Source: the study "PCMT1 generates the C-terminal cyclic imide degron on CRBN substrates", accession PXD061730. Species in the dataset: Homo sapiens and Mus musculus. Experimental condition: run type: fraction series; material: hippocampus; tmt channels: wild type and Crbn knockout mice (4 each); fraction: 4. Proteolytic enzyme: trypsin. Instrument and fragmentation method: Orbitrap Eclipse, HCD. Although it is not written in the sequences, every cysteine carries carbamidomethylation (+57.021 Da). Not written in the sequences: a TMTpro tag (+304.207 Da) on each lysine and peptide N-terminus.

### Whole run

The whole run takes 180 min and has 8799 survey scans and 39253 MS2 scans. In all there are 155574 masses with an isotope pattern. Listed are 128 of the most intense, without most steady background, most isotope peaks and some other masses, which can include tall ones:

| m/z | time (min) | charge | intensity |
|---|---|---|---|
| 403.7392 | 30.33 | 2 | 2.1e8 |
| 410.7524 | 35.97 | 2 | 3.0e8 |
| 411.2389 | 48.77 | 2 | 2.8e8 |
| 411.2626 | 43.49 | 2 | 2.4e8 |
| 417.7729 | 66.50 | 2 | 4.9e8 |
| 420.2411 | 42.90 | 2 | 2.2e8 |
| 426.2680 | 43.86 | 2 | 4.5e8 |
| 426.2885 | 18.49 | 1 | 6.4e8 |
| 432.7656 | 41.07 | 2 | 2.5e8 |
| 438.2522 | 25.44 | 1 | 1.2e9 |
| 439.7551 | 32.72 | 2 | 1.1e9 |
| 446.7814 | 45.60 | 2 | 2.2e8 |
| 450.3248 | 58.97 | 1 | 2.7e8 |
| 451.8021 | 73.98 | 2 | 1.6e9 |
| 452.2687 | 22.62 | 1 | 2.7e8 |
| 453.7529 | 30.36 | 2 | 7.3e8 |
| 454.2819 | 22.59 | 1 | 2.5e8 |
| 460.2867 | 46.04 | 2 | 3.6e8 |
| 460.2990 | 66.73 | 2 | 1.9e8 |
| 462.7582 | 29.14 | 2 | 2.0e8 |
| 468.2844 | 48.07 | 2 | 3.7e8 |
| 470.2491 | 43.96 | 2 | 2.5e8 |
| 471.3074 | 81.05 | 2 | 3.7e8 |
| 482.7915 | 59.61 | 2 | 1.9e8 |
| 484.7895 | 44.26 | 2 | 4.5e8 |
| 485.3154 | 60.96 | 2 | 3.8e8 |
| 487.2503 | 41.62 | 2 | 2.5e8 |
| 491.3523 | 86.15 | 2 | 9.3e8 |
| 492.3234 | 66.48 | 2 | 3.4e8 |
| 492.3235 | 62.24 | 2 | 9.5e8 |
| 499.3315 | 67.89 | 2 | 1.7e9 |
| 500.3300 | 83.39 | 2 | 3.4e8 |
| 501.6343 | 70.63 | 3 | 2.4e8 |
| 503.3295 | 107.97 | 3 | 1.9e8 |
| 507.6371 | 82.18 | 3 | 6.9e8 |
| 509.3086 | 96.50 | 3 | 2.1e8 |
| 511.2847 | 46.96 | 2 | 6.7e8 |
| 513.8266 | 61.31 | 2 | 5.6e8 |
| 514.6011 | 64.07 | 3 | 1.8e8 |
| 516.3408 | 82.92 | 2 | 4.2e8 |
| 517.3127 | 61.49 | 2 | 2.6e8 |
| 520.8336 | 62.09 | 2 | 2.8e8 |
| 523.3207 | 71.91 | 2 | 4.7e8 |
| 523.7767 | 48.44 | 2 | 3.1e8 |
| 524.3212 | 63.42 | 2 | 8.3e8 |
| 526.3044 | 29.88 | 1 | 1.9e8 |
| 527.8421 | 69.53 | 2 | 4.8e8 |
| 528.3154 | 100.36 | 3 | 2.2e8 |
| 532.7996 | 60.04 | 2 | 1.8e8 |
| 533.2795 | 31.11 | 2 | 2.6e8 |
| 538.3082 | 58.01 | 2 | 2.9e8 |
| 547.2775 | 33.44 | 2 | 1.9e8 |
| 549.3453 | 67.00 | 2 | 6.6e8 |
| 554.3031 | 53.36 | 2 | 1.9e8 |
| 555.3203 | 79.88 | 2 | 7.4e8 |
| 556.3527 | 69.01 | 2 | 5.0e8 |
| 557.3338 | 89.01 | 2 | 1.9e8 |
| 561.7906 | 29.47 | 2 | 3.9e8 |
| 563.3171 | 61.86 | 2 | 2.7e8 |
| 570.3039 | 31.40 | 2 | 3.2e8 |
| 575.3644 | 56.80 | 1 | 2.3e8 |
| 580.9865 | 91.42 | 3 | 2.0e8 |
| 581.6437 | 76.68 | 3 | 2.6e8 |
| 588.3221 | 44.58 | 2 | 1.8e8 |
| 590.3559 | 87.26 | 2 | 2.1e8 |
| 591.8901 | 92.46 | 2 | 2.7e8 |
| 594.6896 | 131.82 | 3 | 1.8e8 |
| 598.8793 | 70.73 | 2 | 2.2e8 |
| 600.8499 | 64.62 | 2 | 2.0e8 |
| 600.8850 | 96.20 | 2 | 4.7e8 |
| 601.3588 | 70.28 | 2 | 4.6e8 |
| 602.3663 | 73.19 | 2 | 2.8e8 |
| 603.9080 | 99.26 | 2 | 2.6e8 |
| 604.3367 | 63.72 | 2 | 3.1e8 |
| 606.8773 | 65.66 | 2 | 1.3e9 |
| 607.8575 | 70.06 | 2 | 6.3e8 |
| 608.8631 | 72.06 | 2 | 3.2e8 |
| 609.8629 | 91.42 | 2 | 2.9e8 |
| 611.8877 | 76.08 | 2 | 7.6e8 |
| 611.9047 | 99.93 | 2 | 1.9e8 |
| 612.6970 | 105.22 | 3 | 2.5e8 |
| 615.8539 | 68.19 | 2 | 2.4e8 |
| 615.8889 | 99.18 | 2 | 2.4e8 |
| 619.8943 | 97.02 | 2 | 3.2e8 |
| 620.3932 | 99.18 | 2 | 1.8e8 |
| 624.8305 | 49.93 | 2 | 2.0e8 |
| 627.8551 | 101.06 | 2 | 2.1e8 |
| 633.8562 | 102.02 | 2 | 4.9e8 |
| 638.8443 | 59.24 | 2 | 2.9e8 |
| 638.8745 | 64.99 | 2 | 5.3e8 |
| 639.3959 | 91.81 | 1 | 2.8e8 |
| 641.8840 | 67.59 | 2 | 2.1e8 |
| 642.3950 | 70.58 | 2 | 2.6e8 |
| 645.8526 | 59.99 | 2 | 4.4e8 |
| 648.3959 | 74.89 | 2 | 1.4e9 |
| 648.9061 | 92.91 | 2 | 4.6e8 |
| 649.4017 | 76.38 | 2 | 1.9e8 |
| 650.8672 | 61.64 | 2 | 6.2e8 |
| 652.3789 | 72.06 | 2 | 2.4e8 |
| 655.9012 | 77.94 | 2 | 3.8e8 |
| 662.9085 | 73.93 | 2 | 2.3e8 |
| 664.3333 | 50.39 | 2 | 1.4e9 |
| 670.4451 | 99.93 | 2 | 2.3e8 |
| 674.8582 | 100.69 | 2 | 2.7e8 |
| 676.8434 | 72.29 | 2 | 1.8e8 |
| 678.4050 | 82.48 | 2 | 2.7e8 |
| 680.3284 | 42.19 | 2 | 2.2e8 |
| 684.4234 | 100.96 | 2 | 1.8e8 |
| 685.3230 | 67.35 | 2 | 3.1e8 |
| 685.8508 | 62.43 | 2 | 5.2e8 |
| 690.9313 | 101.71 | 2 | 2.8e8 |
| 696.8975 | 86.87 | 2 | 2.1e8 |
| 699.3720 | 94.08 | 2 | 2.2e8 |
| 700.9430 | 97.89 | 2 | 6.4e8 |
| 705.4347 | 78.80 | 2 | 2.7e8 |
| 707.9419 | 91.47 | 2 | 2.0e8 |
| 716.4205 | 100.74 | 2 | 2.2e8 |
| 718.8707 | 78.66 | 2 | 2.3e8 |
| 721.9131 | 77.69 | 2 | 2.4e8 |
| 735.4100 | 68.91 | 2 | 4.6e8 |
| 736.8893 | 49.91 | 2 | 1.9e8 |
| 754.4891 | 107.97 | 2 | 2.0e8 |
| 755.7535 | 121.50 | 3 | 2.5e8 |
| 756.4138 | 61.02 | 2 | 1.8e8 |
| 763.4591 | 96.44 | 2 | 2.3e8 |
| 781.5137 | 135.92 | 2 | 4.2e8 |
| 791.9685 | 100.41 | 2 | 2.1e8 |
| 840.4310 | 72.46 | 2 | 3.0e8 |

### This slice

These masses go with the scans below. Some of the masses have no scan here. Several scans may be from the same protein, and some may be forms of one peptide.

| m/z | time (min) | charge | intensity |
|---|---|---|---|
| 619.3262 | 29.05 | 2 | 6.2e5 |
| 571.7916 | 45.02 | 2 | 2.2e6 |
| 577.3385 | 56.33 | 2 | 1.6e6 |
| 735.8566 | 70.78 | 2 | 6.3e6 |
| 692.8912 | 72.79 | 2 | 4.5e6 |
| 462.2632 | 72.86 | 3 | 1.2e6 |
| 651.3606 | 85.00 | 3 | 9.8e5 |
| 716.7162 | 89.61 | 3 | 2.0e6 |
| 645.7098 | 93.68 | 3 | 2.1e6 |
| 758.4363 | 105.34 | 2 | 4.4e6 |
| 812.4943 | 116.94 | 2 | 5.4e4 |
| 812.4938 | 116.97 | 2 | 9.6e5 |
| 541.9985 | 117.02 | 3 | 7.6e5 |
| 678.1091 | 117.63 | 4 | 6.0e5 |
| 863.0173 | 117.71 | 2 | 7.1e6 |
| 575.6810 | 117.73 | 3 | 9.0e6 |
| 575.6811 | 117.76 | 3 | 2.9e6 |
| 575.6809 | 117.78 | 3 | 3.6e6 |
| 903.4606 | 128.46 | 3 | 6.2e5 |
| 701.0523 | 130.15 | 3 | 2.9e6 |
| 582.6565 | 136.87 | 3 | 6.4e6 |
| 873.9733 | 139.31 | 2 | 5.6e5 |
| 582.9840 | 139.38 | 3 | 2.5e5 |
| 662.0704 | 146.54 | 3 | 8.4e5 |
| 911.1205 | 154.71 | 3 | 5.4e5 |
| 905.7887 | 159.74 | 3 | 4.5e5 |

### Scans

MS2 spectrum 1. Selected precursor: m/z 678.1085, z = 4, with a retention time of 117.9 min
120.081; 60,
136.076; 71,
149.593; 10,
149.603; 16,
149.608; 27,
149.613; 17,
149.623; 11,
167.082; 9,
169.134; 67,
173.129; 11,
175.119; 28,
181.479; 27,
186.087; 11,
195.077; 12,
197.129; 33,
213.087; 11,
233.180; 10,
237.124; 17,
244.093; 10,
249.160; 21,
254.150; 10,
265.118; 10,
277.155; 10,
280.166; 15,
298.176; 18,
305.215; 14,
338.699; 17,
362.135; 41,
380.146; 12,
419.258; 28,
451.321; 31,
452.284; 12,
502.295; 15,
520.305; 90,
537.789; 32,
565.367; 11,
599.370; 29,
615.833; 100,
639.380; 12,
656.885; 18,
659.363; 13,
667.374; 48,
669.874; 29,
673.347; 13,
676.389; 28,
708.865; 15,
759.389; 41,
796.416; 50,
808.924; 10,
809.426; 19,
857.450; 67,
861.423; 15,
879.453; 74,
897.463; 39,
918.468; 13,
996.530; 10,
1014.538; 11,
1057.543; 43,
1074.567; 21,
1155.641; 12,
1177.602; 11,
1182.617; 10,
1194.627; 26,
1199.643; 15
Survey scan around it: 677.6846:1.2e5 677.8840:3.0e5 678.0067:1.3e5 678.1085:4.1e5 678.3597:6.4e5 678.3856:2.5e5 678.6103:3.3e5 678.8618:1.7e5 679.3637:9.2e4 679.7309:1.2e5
Likeliest peptide: NTFETVPVTADGVPVSDRPFTR, confident, 99%
Identified fragments:
120.08	immonium F
169.13	internal VP-CO
175.12	y1
197.13	internal VP
244.09	internal ADG
254.15	internal GVP
280.17	internal TVP-H2O
298.18	internal TVP
305.22	cleaved tag
338.70	y5²⁺
419.26	b1
502.30	b2-H2O
520.31	b2
537.79	y9²⁺
615.83	y11²⁺
639.38	a3
659.36	y5-NH3
667.37	b3
673.35	y12²⁺
676.39	y5
708.87	y13²⁺
759.39	y14²⁺
796.42	b4
808.92	y15²⁺
809.43	y15²⁺+i
857.45	y16²⁺
861.42	y7-NH3
879.45	b5-H2O
897.46	b5
996.53	b6
1057.54	y9-NH3
1074.57	y9

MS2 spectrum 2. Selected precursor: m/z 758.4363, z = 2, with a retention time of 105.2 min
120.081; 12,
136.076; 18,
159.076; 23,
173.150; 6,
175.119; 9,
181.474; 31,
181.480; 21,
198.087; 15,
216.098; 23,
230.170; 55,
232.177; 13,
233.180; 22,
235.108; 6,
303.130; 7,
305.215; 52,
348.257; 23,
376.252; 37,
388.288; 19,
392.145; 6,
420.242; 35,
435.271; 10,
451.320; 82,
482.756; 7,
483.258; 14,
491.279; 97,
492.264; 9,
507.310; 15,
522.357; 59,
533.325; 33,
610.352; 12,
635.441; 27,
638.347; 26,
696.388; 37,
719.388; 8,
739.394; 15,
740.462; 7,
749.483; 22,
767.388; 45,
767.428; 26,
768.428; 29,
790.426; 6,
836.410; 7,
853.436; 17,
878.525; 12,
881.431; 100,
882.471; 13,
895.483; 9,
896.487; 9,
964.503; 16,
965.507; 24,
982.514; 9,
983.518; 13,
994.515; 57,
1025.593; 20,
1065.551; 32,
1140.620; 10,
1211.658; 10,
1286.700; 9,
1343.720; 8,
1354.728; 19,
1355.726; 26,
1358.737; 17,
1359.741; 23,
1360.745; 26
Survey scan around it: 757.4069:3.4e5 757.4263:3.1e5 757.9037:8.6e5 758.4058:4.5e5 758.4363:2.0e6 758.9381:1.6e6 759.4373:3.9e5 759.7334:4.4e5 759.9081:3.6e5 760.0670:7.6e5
Likeliest peptide: AN[Deamidated]FENLAK, confident, 99%
Identified fragments:
120.08	immonium F
305.22	cleaved tag
348.26	a1
376.25	b1
392.15	internal N[Deamidated]FE
451.32	y1
491.28	b2
522.36	y2
610.35	a3
635.44	y3
638.35	b3
739.39	a4
749.48	y4
767.39	b4
853.44	a5
878.53	y5
881.43	b5
994.52	b6
1025.59	y6
1065.55	b7
1140.62	y7

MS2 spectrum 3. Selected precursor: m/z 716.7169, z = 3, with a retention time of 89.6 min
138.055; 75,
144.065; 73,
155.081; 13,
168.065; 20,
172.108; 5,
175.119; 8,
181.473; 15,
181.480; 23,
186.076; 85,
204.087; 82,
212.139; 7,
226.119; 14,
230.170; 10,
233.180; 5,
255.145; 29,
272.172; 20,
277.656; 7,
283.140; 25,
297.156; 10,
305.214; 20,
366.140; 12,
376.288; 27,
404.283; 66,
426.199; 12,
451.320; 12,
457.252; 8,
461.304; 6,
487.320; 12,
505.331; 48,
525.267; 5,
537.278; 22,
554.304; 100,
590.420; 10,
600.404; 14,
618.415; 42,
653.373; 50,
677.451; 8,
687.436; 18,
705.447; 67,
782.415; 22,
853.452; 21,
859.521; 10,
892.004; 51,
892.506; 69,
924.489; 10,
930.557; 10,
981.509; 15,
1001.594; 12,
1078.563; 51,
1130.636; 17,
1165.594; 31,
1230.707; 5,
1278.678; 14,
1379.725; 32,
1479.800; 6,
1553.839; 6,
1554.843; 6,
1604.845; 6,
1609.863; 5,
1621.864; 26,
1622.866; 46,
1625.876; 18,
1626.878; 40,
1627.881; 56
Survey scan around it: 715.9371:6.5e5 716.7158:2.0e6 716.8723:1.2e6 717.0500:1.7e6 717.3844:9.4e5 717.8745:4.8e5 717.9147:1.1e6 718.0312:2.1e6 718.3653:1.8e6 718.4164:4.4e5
Likeliest peptide: VTISPGAAEVPGQPR with O-linked sugar of composition HexNAc1Hex1 (+365.132 Da); the site is not settled, probable, 90%
Identified fragments:
138.06	oxonium HexNAc fragment
144.07	oxonium HexNAc fragment
155.08	internal PG
168.07	oxonium HexNAc-2H2O
175.12	y1
186.08	oxonium HexNAc-H2O
204.09	oxonium HexNAc
226.12	internal QP
255.15	y2-NH3
272.17	y2
277.66	y5²⁺
283.14	internal PGQ
297.16	internal PGAA
305.21	cleaved tag
366.14	oxonium HexHexNAc
376.29	a1
404.28	b1
426.20	internal PGAAE
457.25	y4
487.32	b2-H2O
505.33	b2
525.27	internal PGAAEV
537.28	y5-NH3
554.30	y5
590.42	a3
600.40	b3-H2O
618.42	b3
653.37	y6
677.45	a4
687.44	b4-H2O
705.45	b4
782.42	y7
853.45	y8
859.52	b6
892.00	Y0²⁺
892.51	Y0²⁺+i
924.49	y9
930.56	b7
981.51	y10
1001.59	b8
1078.56	y11
1130.64	b9
1165.59	y12
1278.68	y13
1379.73	y14

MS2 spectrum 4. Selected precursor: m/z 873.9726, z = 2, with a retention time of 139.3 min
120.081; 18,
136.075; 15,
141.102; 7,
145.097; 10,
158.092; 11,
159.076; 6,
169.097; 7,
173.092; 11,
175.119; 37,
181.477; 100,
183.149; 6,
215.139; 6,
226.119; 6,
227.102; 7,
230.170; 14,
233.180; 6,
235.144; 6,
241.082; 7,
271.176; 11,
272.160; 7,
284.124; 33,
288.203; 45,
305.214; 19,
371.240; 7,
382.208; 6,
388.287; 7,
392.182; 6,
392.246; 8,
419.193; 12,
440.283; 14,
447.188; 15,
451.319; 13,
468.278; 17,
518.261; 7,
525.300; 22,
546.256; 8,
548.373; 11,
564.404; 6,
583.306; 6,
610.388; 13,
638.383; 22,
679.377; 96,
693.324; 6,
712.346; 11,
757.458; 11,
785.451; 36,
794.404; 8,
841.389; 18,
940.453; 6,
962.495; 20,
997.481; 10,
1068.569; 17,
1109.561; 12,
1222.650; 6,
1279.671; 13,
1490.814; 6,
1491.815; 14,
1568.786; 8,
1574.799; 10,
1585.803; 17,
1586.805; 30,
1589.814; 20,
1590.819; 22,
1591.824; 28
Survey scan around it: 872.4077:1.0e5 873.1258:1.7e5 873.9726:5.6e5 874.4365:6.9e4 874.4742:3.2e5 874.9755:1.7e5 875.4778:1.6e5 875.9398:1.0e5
Likeliest peptide: YGLFPAN[Deamidated]YVELR, confident, 99%
Identified fragments:
120.08	immonium F
136.08	immonium Y
141.10	internal PA-CO
158.09	y1-NH3
169.10	internal PA
175.12	y1
271.18	y2-NH3
284.12	internal PAN[Deamidated]
288.20	y2
305.21	cleaved tag
392.18	internal YVE
440.28	a1
447.19	internal PAN[Deamidated]Y
468.28	b1
525.30	b2
546.26	internal PAN[Deamidated]YV
610.39	a3
638.38	b3
679.38	y5
757.46	a4
785.45	b4
794.40	y6
962.50	y8
1068.57	b7
1109.56	y9
1222.65	y10
1279.67	y11

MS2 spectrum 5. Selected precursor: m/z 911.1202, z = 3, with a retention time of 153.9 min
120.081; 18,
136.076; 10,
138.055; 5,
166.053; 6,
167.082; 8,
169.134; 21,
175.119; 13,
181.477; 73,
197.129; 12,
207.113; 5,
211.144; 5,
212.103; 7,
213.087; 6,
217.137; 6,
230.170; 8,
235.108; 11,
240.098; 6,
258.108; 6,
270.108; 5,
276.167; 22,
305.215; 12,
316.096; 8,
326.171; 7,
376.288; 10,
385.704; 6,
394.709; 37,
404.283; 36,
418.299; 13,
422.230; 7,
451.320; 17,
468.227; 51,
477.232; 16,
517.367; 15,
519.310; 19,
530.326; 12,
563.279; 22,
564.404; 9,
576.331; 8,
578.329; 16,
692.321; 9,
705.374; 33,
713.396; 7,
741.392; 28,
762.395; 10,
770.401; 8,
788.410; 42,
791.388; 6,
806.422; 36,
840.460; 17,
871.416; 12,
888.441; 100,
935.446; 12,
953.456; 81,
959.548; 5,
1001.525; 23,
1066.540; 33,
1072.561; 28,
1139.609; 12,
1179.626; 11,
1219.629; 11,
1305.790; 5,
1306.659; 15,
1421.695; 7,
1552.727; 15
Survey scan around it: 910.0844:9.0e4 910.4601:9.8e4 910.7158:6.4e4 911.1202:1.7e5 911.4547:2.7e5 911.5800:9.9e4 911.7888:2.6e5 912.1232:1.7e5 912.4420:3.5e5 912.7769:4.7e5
Likeliest peptide: VDGETM[Oxidation]IIMDSFALPVEGTETR, confident, 99%
Identified fragments:
120.08	immonium F
169.13	internal PV-CO
175.12	y1
197.13	internal PV
207.11	internal SF-CO
211.14	internal LP
235.11	internal SF
276.17	y2
305.22	cleaved tag
326.17	internal PVE
376.29	a1
404.28	b1
519.31	b2
563.28	y5
576.33	b3
692.32	y6
705.37	b4
788.41	b5-H2O
791.39	y7
806.42	b5
871.42	y8-NH3
888.44	y8
935.45	b6-H2O
953.46	b6
1001.53	y9
1066.54	b7
1072.56	y10
1179.63	b8
1219.63	y11
1306.66	y12
1421.70	y13
1552.73	y14

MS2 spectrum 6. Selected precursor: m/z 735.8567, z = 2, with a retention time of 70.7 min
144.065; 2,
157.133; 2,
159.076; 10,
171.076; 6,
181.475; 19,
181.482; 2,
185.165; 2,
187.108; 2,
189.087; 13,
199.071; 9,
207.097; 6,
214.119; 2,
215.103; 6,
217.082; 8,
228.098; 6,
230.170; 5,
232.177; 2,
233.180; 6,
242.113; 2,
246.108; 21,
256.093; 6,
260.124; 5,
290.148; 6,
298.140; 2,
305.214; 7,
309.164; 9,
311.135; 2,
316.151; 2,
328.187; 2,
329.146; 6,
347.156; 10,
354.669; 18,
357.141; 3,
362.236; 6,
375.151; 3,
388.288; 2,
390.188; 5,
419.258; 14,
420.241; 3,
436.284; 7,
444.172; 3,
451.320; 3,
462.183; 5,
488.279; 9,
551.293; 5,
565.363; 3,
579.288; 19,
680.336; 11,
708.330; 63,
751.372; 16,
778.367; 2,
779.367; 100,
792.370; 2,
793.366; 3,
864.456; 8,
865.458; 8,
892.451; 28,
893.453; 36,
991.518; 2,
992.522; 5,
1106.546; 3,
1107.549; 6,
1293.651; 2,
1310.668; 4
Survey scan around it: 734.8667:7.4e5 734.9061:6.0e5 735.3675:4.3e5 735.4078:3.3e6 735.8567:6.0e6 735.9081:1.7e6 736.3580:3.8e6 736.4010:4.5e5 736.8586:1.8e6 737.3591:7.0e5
Likeliest peptide: GGCEAIVDTGTS, confident, 99%
Identified fragments:
159.08	internal TG
187.11	internal VD-CO
189.09	y2-H2O
199.07	internal DT-H2O
207.10	y2
215.10	internal VD
217.08	internal DT
242.11	internal TGT-H2O
246.11	y3-H2O
260.12	internal TGT
298.14	internal VDT-H2O
305.21	cleaved tag
316.15	internal VDT
328.19	internal IVD
347.16	y4-H2O
362.24	b1
375.15	internal DTGT
419.26	b2
462.18	y5-H2O
551.29	a3
579.29	b3
680.34	a4
708.33	b4
751.37	a5
779.37	b5
864.46	a6
865.46	a6+i
892.45	b6
991.52	b7
1106.55	b8

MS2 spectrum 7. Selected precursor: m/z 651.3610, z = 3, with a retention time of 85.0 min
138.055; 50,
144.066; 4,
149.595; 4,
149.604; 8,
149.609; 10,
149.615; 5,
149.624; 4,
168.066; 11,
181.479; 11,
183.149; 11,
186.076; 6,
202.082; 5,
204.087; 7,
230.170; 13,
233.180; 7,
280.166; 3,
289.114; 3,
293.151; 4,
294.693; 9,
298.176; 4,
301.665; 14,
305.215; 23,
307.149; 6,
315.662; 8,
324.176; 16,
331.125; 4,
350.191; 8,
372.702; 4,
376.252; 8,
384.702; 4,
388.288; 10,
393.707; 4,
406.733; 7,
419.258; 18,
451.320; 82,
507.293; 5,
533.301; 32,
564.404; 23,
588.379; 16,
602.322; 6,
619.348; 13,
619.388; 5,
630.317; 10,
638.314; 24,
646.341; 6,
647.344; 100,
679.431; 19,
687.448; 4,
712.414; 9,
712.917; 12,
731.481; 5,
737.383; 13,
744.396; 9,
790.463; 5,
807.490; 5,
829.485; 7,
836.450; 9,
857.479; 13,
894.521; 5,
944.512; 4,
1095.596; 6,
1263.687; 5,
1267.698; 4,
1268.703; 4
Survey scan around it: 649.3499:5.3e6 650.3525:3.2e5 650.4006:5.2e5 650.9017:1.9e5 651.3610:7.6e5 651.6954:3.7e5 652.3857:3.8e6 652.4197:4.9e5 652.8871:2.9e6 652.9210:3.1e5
Likeliest peptide: NNNPISNSQDIK, confident, 99%
Identified fragments:
202.08	internal SN
280.17	internal PIS-H2O
289.11	internal SNS
298.18	internal PIS
305.22	cleaved tag
331.13	internal SQD
419.26	b1
451.32	y1
533.30	b2
564.40	y2
619.35	a3
630.32	b3-NH3
647.34	b3
679.43	y3
744.40	b4
790.46	y4-NH3
807.49	y4
829.49	a5
857.48	b5
894.52	y5
944.51	b6
1095.60	y7

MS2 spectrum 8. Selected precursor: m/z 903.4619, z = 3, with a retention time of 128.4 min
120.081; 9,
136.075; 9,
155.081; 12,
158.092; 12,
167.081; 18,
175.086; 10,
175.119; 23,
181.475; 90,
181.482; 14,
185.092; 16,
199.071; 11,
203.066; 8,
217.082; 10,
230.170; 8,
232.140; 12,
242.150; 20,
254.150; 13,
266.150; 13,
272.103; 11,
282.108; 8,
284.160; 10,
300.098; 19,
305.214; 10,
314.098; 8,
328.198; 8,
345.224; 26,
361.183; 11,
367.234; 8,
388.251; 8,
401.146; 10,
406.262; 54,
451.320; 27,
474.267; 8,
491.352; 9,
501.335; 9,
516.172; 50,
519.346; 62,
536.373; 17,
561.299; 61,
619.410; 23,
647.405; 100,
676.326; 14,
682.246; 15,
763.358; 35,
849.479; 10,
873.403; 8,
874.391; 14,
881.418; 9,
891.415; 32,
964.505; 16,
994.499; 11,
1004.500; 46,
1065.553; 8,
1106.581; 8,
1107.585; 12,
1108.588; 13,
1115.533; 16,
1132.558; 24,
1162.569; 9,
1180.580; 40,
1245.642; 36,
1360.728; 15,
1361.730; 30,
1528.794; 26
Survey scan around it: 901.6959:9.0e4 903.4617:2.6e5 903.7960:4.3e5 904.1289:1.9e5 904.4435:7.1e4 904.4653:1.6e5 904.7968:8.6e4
Likeliest peptide: TLQW[Oxidation]DTDPSVLQLQSDSELGR, probable, 90%
Identified fragments:
158.09	y1-NH3
167.08	internal PS-H2O
175.12	y1
185.09	internal PS
199.07	internal DT-H2O
203.07	internal SD
217.08	internal DT
232.14	y2
242.15	internal LQ
266.15	internal PSV-H2O
284.16	internal PSV
305.21	cleaved tag
328.20	y3-NH3
345.22	y3
406.26	b1
474.27	y4
491.35	a2
501.34	b2-H2O
519.35	b2
561.30	y5
619.41	a3
647.41	b3
676.33	y6
763.36	y7
849.48	b4
873.40	y8-H2O
874.39	y8-NH3
891.42	y8
964.51	b5
1004.50	y9
1065.55	b6
1115.53	y10-NH3
1132.56	y10
1162.57	b7-H2O
1180.58	b7
1245.64	y11
1528.79	y14

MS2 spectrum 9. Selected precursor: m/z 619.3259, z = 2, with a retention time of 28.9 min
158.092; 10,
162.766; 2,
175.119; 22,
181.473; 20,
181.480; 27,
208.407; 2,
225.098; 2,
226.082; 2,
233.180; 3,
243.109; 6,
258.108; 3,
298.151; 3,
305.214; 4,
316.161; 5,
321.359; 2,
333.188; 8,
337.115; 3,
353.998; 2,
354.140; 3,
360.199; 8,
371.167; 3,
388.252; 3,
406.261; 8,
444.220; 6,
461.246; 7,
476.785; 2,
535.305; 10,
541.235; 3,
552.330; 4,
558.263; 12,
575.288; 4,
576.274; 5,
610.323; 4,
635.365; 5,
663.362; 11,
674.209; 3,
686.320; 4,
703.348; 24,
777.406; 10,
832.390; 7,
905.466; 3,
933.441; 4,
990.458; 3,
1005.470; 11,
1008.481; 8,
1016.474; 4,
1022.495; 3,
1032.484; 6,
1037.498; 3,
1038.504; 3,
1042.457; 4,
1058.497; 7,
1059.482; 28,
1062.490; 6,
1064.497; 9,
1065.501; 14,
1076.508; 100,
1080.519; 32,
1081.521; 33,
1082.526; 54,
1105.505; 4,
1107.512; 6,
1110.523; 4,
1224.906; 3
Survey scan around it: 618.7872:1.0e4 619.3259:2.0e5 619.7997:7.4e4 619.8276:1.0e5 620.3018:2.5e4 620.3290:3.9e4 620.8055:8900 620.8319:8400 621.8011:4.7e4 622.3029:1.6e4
Likeliest peptide: TEQNQGTR, confident, 99%
Identified fragments:
158.09	y1-NH3
175.12	y1
305.21	cleaved tag
316.16	y3-NH3
333.19	y3
371.17	internal QNQ
406.26	b1
444.22	y4-NH3
461.25	y4
535.31	b2
558.26	y5-NH3
575.29	y5
610.32	precursor-H2O²⁺
635.37	a3
663.36	b3
686.32	y6-NH3
703.35	y6
777.41	b4
832.39	y7
905.47	b5

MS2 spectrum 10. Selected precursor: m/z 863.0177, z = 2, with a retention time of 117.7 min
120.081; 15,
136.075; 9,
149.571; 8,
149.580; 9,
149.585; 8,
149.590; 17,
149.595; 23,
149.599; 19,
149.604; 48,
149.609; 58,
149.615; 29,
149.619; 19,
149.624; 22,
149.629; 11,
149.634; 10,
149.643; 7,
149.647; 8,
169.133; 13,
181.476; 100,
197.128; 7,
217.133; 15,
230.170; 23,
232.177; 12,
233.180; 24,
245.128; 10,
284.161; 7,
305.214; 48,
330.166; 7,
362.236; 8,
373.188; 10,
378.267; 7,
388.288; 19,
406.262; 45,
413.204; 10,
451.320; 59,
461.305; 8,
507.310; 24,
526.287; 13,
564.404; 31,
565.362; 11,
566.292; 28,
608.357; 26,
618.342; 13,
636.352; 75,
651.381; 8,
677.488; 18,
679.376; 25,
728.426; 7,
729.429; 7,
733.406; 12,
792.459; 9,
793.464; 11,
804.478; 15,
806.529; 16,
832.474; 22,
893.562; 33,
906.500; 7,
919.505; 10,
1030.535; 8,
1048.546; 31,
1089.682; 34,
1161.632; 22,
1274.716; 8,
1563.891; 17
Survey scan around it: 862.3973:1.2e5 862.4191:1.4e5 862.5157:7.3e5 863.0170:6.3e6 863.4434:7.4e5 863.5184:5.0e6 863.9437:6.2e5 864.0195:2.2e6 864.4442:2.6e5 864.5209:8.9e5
Likeliest peptide: TTEPVSELLK, confident, 99%
Identified fragments:
284.16	internal PVS
305.21	cleaved tag
330.17	internal SEL
378.27	a1
406.26	b1
413.20	internal EPVS
451.32	y1
507.31	b2
526.29	internal PVSEL
564.40	y2
608.36	a3
618.34	b3-H2O
636.35	b3
651.38	y9-H2O²⁺
677.49	y3
733.41	b4
804.48	a5
806.53	y4
832.47	b5
893.56	y5
919.51	b6
1030.54	b7-H2O
1048.55	b7
1089.68	y7
1161.63	b8
1274.72	b9

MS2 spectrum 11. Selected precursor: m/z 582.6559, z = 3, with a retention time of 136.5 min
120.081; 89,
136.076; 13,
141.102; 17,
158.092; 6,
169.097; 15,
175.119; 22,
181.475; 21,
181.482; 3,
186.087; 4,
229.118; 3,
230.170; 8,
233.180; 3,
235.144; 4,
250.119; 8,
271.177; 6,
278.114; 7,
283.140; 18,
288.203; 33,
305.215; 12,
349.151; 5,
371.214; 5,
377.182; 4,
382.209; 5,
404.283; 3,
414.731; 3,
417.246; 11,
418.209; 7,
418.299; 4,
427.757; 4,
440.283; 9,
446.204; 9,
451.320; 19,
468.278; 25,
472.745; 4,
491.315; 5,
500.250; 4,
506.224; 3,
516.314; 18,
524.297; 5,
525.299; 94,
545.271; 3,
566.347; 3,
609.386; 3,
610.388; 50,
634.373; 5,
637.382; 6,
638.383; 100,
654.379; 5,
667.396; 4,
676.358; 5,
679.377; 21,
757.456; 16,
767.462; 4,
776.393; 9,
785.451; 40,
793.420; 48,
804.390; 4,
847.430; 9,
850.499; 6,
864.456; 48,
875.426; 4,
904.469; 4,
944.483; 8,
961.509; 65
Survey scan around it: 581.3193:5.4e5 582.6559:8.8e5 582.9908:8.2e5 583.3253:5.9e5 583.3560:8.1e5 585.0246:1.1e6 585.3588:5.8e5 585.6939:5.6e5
Relative to scan 4, this peptide measures about 0.98 Da lighter. The peaks in common include that scan's b1, b2, b3, b4, y1, y2 and y5. Shifted by that mass: that scan's y6 to 793.42, y8 to 961.51.
Likeliest peptide: YGLFPANYVELR, confident, 99%
Identified fragments:
120.08	immonium F
136.08	immonium Y
141.10	internal PA-CO
158.09	y1-NH3
169.10	internal PA
175.12	y1
186.09	internal AN
229.12	internal VE
250.12	internal NY-CO
271.18	y2-NH3
278.11	internal NY
283.14	internal PAN
288.20	y2
305.22	cleaved tag
349.15	internal ANY
377.18	internal NYV
417.25	y3
440.28	a1
446.20	internal PANY
468.28	b1
472.75	y8-NH3²⁺
506.22	internal NYVE
516.31	y4
525.30	b2
545.27	internal PANYV
610.39	a3
638.38	b3
679.38	y5
757.46	a4
776.39	y6-NH3
785.45	b4
793.42	y6
847.43	y7-NH3
864.46	y7
944.48	y8-NH3
961.51	y8

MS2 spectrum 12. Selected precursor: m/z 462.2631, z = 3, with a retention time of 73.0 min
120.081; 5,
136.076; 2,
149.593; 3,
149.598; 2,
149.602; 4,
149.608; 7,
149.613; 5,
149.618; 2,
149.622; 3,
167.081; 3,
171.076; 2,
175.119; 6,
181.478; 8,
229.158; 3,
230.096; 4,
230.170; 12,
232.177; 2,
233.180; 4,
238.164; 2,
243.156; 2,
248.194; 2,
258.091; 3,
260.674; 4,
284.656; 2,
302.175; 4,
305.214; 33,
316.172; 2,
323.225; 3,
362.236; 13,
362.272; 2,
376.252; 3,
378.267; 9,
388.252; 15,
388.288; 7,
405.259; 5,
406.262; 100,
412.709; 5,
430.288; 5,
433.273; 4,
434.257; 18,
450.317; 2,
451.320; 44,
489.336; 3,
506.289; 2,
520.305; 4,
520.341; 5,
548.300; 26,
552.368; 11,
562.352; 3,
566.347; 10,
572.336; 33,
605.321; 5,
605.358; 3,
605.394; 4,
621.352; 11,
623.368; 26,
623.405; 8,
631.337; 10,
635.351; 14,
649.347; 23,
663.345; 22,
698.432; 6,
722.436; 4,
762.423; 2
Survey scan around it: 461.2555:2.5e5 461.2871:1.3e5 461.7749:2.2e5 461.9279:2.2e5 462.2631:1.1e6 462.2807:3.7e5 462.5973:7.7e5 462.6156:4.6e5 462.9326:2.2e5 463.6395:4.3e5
Likeliest peptide: TPCVGDK, confident, 98%
Identified fragments:
305.21	cleaved tag
378.27	a1
406.26	b1
451.32	y1
566.35	y2
605.36	y3-H2O
623.37	y3
635.35	a3
663.35	b3
722.44	y4

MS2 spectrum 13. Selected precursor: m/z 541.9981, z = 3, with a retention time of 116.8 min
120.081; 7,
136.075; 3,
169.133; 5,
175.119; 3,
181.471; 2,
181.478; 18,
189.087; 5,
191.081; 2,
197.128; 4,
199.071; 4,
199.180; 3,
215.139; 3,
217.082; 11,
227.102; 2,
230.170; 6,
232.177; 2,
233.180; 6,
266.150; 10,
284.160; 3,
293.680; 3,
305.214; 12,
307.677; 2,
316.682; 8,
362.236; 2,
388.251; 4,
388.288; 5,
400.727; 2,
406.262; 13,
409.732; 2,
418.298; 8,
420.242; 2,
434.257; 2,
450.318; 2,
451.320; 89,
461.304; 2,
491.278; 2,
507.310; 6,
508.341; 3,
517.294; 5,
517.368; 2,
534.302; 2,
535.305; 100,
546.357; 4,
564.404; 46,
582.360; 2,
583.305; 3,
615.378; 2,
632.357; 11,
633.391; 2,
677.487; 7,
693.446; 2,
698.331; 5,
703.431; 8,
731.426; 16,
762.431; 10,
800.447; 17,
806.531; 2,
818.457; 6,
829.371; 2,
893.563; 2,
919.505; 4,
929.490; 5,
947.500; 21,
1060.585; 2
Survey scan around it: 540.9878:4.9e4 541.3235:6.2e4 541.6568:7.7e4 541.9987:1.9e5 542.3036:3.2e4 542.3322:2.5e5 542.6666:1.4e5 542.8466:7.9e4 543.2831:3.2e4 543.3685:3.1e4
Compared with scan 10, the neutral mass is about 101.05 Da lighter. Recurring here: that scan's b1, y1, y2, y3, y4 and y5. Moved by the same mass: that scan's b3 to 535.31 (b2 here), b4 to 632.36 (b3 here), b5 to 731.43 (b4 here), b6 to 818.46 (b5 here), b7 to 947.50 (b6 here).
Likeliest peptide: TEPVSELLK, confident, 99%
Identified fragments:
169.13	internal PV-CO
189.09	internal SE-CO
197.13	internal PV
199.07	internal SE-H2O
217.08	internal SE
227.10	internal EP
266.15	internal PVS-H2O
284.16	internal PVS
305.21	cleaved tag
406.26	b1
451.32	y1
507.31	a2
517.29	b2-H2O
535.31	b2
564.40	y2
632.36	b3
677.49	y3
703.43	a4
731.43	b4
800.45	b5-H2O
806.53	y4
818.46	b5
893.56	y5
919.51	a6
929.49	b6-H2O
947.50	b6
1060.59	b7

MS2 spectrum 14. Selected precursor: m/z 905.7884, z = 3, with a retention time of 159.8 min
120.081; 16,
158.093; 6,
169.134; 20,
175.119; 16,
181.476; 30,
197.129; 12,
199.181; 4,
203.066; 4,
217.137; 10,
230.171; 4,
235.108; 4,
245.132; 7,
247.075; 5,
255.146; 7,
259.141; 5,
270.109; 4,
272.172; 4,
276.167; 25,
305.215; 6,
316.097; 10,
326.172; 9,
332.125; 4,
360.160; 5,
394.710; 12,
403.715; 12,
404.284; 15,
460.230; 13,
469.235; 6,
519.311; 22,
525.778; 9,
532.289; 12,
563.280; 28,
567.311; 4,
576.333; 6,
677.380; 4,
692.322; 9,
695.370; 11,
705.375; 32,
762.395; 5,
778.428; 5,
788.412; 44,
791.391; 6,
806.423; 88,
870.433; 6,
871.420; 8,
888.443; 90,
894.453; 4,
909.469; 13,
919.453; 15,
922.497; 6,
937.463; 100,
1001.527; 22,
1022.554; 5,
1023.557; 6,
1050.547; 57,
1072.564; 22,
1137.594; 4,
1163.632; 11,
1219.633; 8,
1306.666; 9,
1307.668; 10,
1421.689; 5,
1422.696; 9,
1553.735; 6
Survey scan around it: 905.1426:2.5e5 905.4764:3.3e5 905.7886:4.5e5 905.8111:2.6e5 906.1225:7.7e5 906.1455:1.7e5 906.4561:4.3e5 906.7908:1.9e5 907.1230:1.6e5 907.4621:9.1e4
Compared with scan 5, this peptide measures about 16.00 Da lighter. The peaks in common include scan 5's y6, y7, y8, y9, y10, y11, y12 and y13. Shifted by that mass: that scan's b6 to 937.46, b7 to 1050.55, b8 to 1163.63.
Likeliest peptide: VDGETMIIMDSFALPVEGTETR, confident, 99%
Identified fragments:
120.08	immonium F
158.09	y1-NH3
169.13	internal PV-CO
175.12	y1
197.13	internal PV
203.07	internal DS
217.14	internal MI-CO
235.11	internal SF
245.13	internal MI
247.08	internal MD
259.14	y2-NH3
276.17	y2
305.22	cleaved tag
326.17	internal PVE
360.16	internal IMD
404.28	b1
519.31	b2
563.28	y5
576.33	b3
677.38	a4
692.32	y6
705.38	b4
778.43	a5
788.41	b5-H2O
791.39	y7
806.42	b5
870.43	y8-H2O
871.42	y8-NH3
888.44	y8
909.47	a6
919.45	b6-H2O
937.46	b6
1001.53	y9
1022.55	a7
1023.56	a7+i
1050.55	b7
1072.56	y10
1163.63	b8
1219.63	y11
1306.67	y12
1307.67	y12+i
1421.69	y13
1422.70	y13+i

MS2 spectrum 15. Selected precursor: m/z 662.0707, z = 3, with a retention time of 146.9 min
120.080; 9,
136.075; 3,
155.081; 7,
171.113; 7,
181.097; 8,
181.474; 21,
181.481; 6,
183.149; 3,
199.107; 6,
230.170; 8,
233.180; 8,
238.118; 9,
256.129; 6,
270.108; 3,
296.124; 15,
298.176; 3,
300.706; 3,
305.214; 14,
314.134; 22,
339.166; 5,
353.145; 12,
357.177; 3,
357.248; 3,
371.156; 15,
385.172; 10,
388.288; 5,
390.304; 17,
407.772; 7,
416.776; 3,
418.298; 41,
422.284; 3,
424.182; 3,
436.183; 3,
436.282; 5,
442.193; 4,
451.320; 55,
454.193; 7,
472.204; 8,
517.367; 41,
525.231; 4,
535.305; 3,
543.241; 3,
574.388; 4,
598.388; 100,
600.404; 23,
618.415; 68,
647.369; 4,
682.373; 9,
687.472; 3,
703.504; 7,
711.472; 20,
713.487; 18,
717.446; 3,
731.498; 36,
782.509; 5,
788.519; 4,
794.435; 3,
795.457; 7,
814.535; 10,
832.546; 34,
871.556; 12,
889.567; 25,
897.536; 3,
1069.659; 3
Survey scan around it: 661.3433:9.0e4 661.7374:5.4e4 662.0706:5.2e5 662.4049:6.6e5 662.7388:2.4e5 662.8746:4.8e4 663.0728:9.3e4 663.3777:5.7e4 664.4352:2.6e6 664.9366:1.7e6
Likeliest peptide: IVTITGPTDAIFK, confident, 99%
Identified fragments:
120.08	immonium F
155.08	internal GP
171.11	internal PT-CO
181.10	internal PT-H2O
199.11	internal PT
238.12	internal TGP-H2O
256.13	internal TGP
296.12	internal PTD-H2O
305.21	cleaved tag
314.13	internal PTD
357.18	internal TGPT
371.16	internal GPTD
385.17	internal PTDA
390.30	a1
418.30	b1
451.32	y1
517.37	b2
598.39	y2
600.40	b3-H2O
618.42	b3
703.50	a4
711.47	y3
713.49	b4-H2O
731.50	b4
782.51	y4
814.54	b5-H2O
832.55	b5
871.56	b6-H2O
889.57	b6
897.54	y5
1069.66	b8-H2O

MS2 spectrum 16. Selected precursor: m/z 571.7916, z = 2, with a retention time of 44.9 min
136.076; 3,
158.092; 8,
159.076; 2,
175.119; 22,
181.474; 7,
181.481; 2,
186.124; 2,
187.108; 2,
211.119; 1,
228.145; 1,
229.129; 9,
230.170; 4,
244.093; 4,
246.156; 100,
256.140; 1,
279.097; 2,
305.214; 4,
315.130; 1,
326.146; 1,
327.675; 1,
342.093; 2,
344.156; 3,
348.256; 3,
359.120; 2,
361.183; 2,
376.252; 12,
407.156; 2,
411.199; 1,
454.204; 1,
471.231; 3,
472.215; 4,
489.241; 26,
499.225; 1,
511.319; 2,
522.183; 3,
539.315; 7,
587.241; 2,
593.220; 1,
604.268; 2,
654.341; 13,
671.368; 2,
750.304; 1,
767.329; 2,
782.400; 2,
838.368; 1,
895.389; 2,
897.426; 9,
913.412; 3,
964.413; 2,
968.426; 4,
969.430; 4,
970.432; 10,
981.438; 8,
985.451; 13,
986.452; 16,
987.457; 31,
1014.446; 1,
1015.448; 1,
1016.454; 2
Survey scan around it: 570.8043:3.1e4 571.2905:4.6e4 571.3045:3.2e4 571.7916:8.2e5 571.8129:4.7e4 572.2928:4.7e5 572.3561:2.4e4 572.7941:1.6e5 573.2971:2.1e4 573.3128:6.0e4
Likeliest peptide: AYDQDAR, confident, 99%
Identified fragments:
136.08	immonium Y
158.09	y1-NH3
175.12	y1
228.15	y2-H2O
229.13	y2-NH3
244.09	internal DQ
246.16	y2
279.10	internal YD
305.21	cleaved tag
315.13	internal QDA
344.16	y3-NH3
348.26	a1
359.12	internal DQD
361.18	y3
376.25	b1
407.16	internal YDQ
471.23	y4-H2O
472.22	y4-NH3
489.24	y4
511.32	a2
522.18	internal YDQD
539.32	b2
587.24	y5-NH3
604.27	y5
654.34	b3
750.30	y6-NH3
767.33	y6
782.40	b4
897.43	b5

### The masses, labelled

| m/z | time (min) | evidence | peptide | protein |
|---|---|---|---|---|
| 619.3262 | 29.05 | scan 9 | TEQNQGTR | Mtor |
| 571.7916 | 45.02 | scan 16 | AYDQDAR | Tenm4 |
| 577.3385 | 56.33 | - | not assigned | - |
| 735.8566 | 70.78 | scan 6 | GGCEAIVDTGTS | Ctsd |
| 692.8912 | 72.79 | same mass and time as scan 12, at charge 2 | TPCVGDK | Acan |
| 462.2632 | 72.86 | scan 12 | TPCVGDK | Acan |
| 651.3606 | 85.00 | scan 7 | NNNPISNSQDIK | Tenm4 |
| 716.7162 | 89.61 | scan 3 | VTISPGAAEVPGQPR with O-linked sugar of composition HexNAc1Hex1 (+365.132 Da) (unlocalised) | Acan |
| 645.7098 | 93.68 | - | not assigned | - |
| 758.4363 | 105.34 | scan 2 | AN[Deamidated]FENLAK | Cttn |
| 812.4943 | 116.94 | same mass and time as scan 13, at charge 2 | TEPVSELLK | Ctsd |
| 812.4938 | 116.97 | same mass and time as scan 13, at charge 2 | TEPVSELLK | Ctsd |
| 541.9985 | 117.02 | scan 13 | TEPVSELLK | Ctsd |
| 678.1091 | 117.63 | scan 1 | NTFETVPVTADGVPVSDRPFTR | Dip2a |
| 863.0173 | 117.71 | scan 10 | TTEPVSELLK | Ctsd |
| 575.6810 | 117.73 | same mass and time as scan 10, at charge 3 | TTEPVSELLK | Ctsd |
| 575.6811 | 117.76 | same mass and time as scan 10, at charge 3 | TTEPVSELLK | Ctsd |
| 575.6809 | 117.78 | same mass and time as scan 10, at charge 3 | TTEPVSELLK | Ctsd |
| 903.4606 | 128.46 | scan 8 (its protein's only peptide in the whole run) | TLQW[Oxidation]DTDPSVLQLQSDSELGR | Dync1i1 (rests on one peptide) |
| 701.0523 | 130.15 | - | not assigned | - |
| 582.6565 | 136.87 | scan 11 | YGLFPANYVELR | Cttn |
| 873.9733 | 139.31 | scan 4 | YGLFPAN[Deamidated]YVELR | Cttn |
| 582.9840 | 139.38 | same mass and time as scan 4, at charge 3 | YGLFPAN[Deamidated]YVELR | Cttn |
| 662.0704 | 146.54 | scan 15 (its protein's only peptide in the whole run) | IVTITGPTDAIFK | Pcbp3 (rests on one peptide) |
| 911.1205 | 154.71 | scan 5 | VDGETM[Oxidation]IIMDSFALPVEGTETR | Cops5 |
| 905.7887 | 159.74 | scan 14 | VDGETMIIMDSFALPVEGTETR | Cops5 |

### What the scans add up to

- Scans 2, 4 and 11: 2 peptides of Src substrate cortactin (Cttn, Q60598). These scans cover residues 352-359 and 534-545 of its 546 residues.
- Scans 3 and 12: 2 peptides of Aggrecan core protein (Acan, Q61282). These scans cover residues 468-482 and 552-558 of its 2132 residues.
- Scans 6, 10 and 13: 3 peptides of Cathepsin D (Ctsd, P18242). These scans cover residues 63-72 and 286-297 of its 410 residues.
- Scans 7 and 16: 2 peptides of Teneurin-4 (Tenm4, Q3UHK6). These scans cover residues 47-53 and 2456-2467 of its 2771 residues.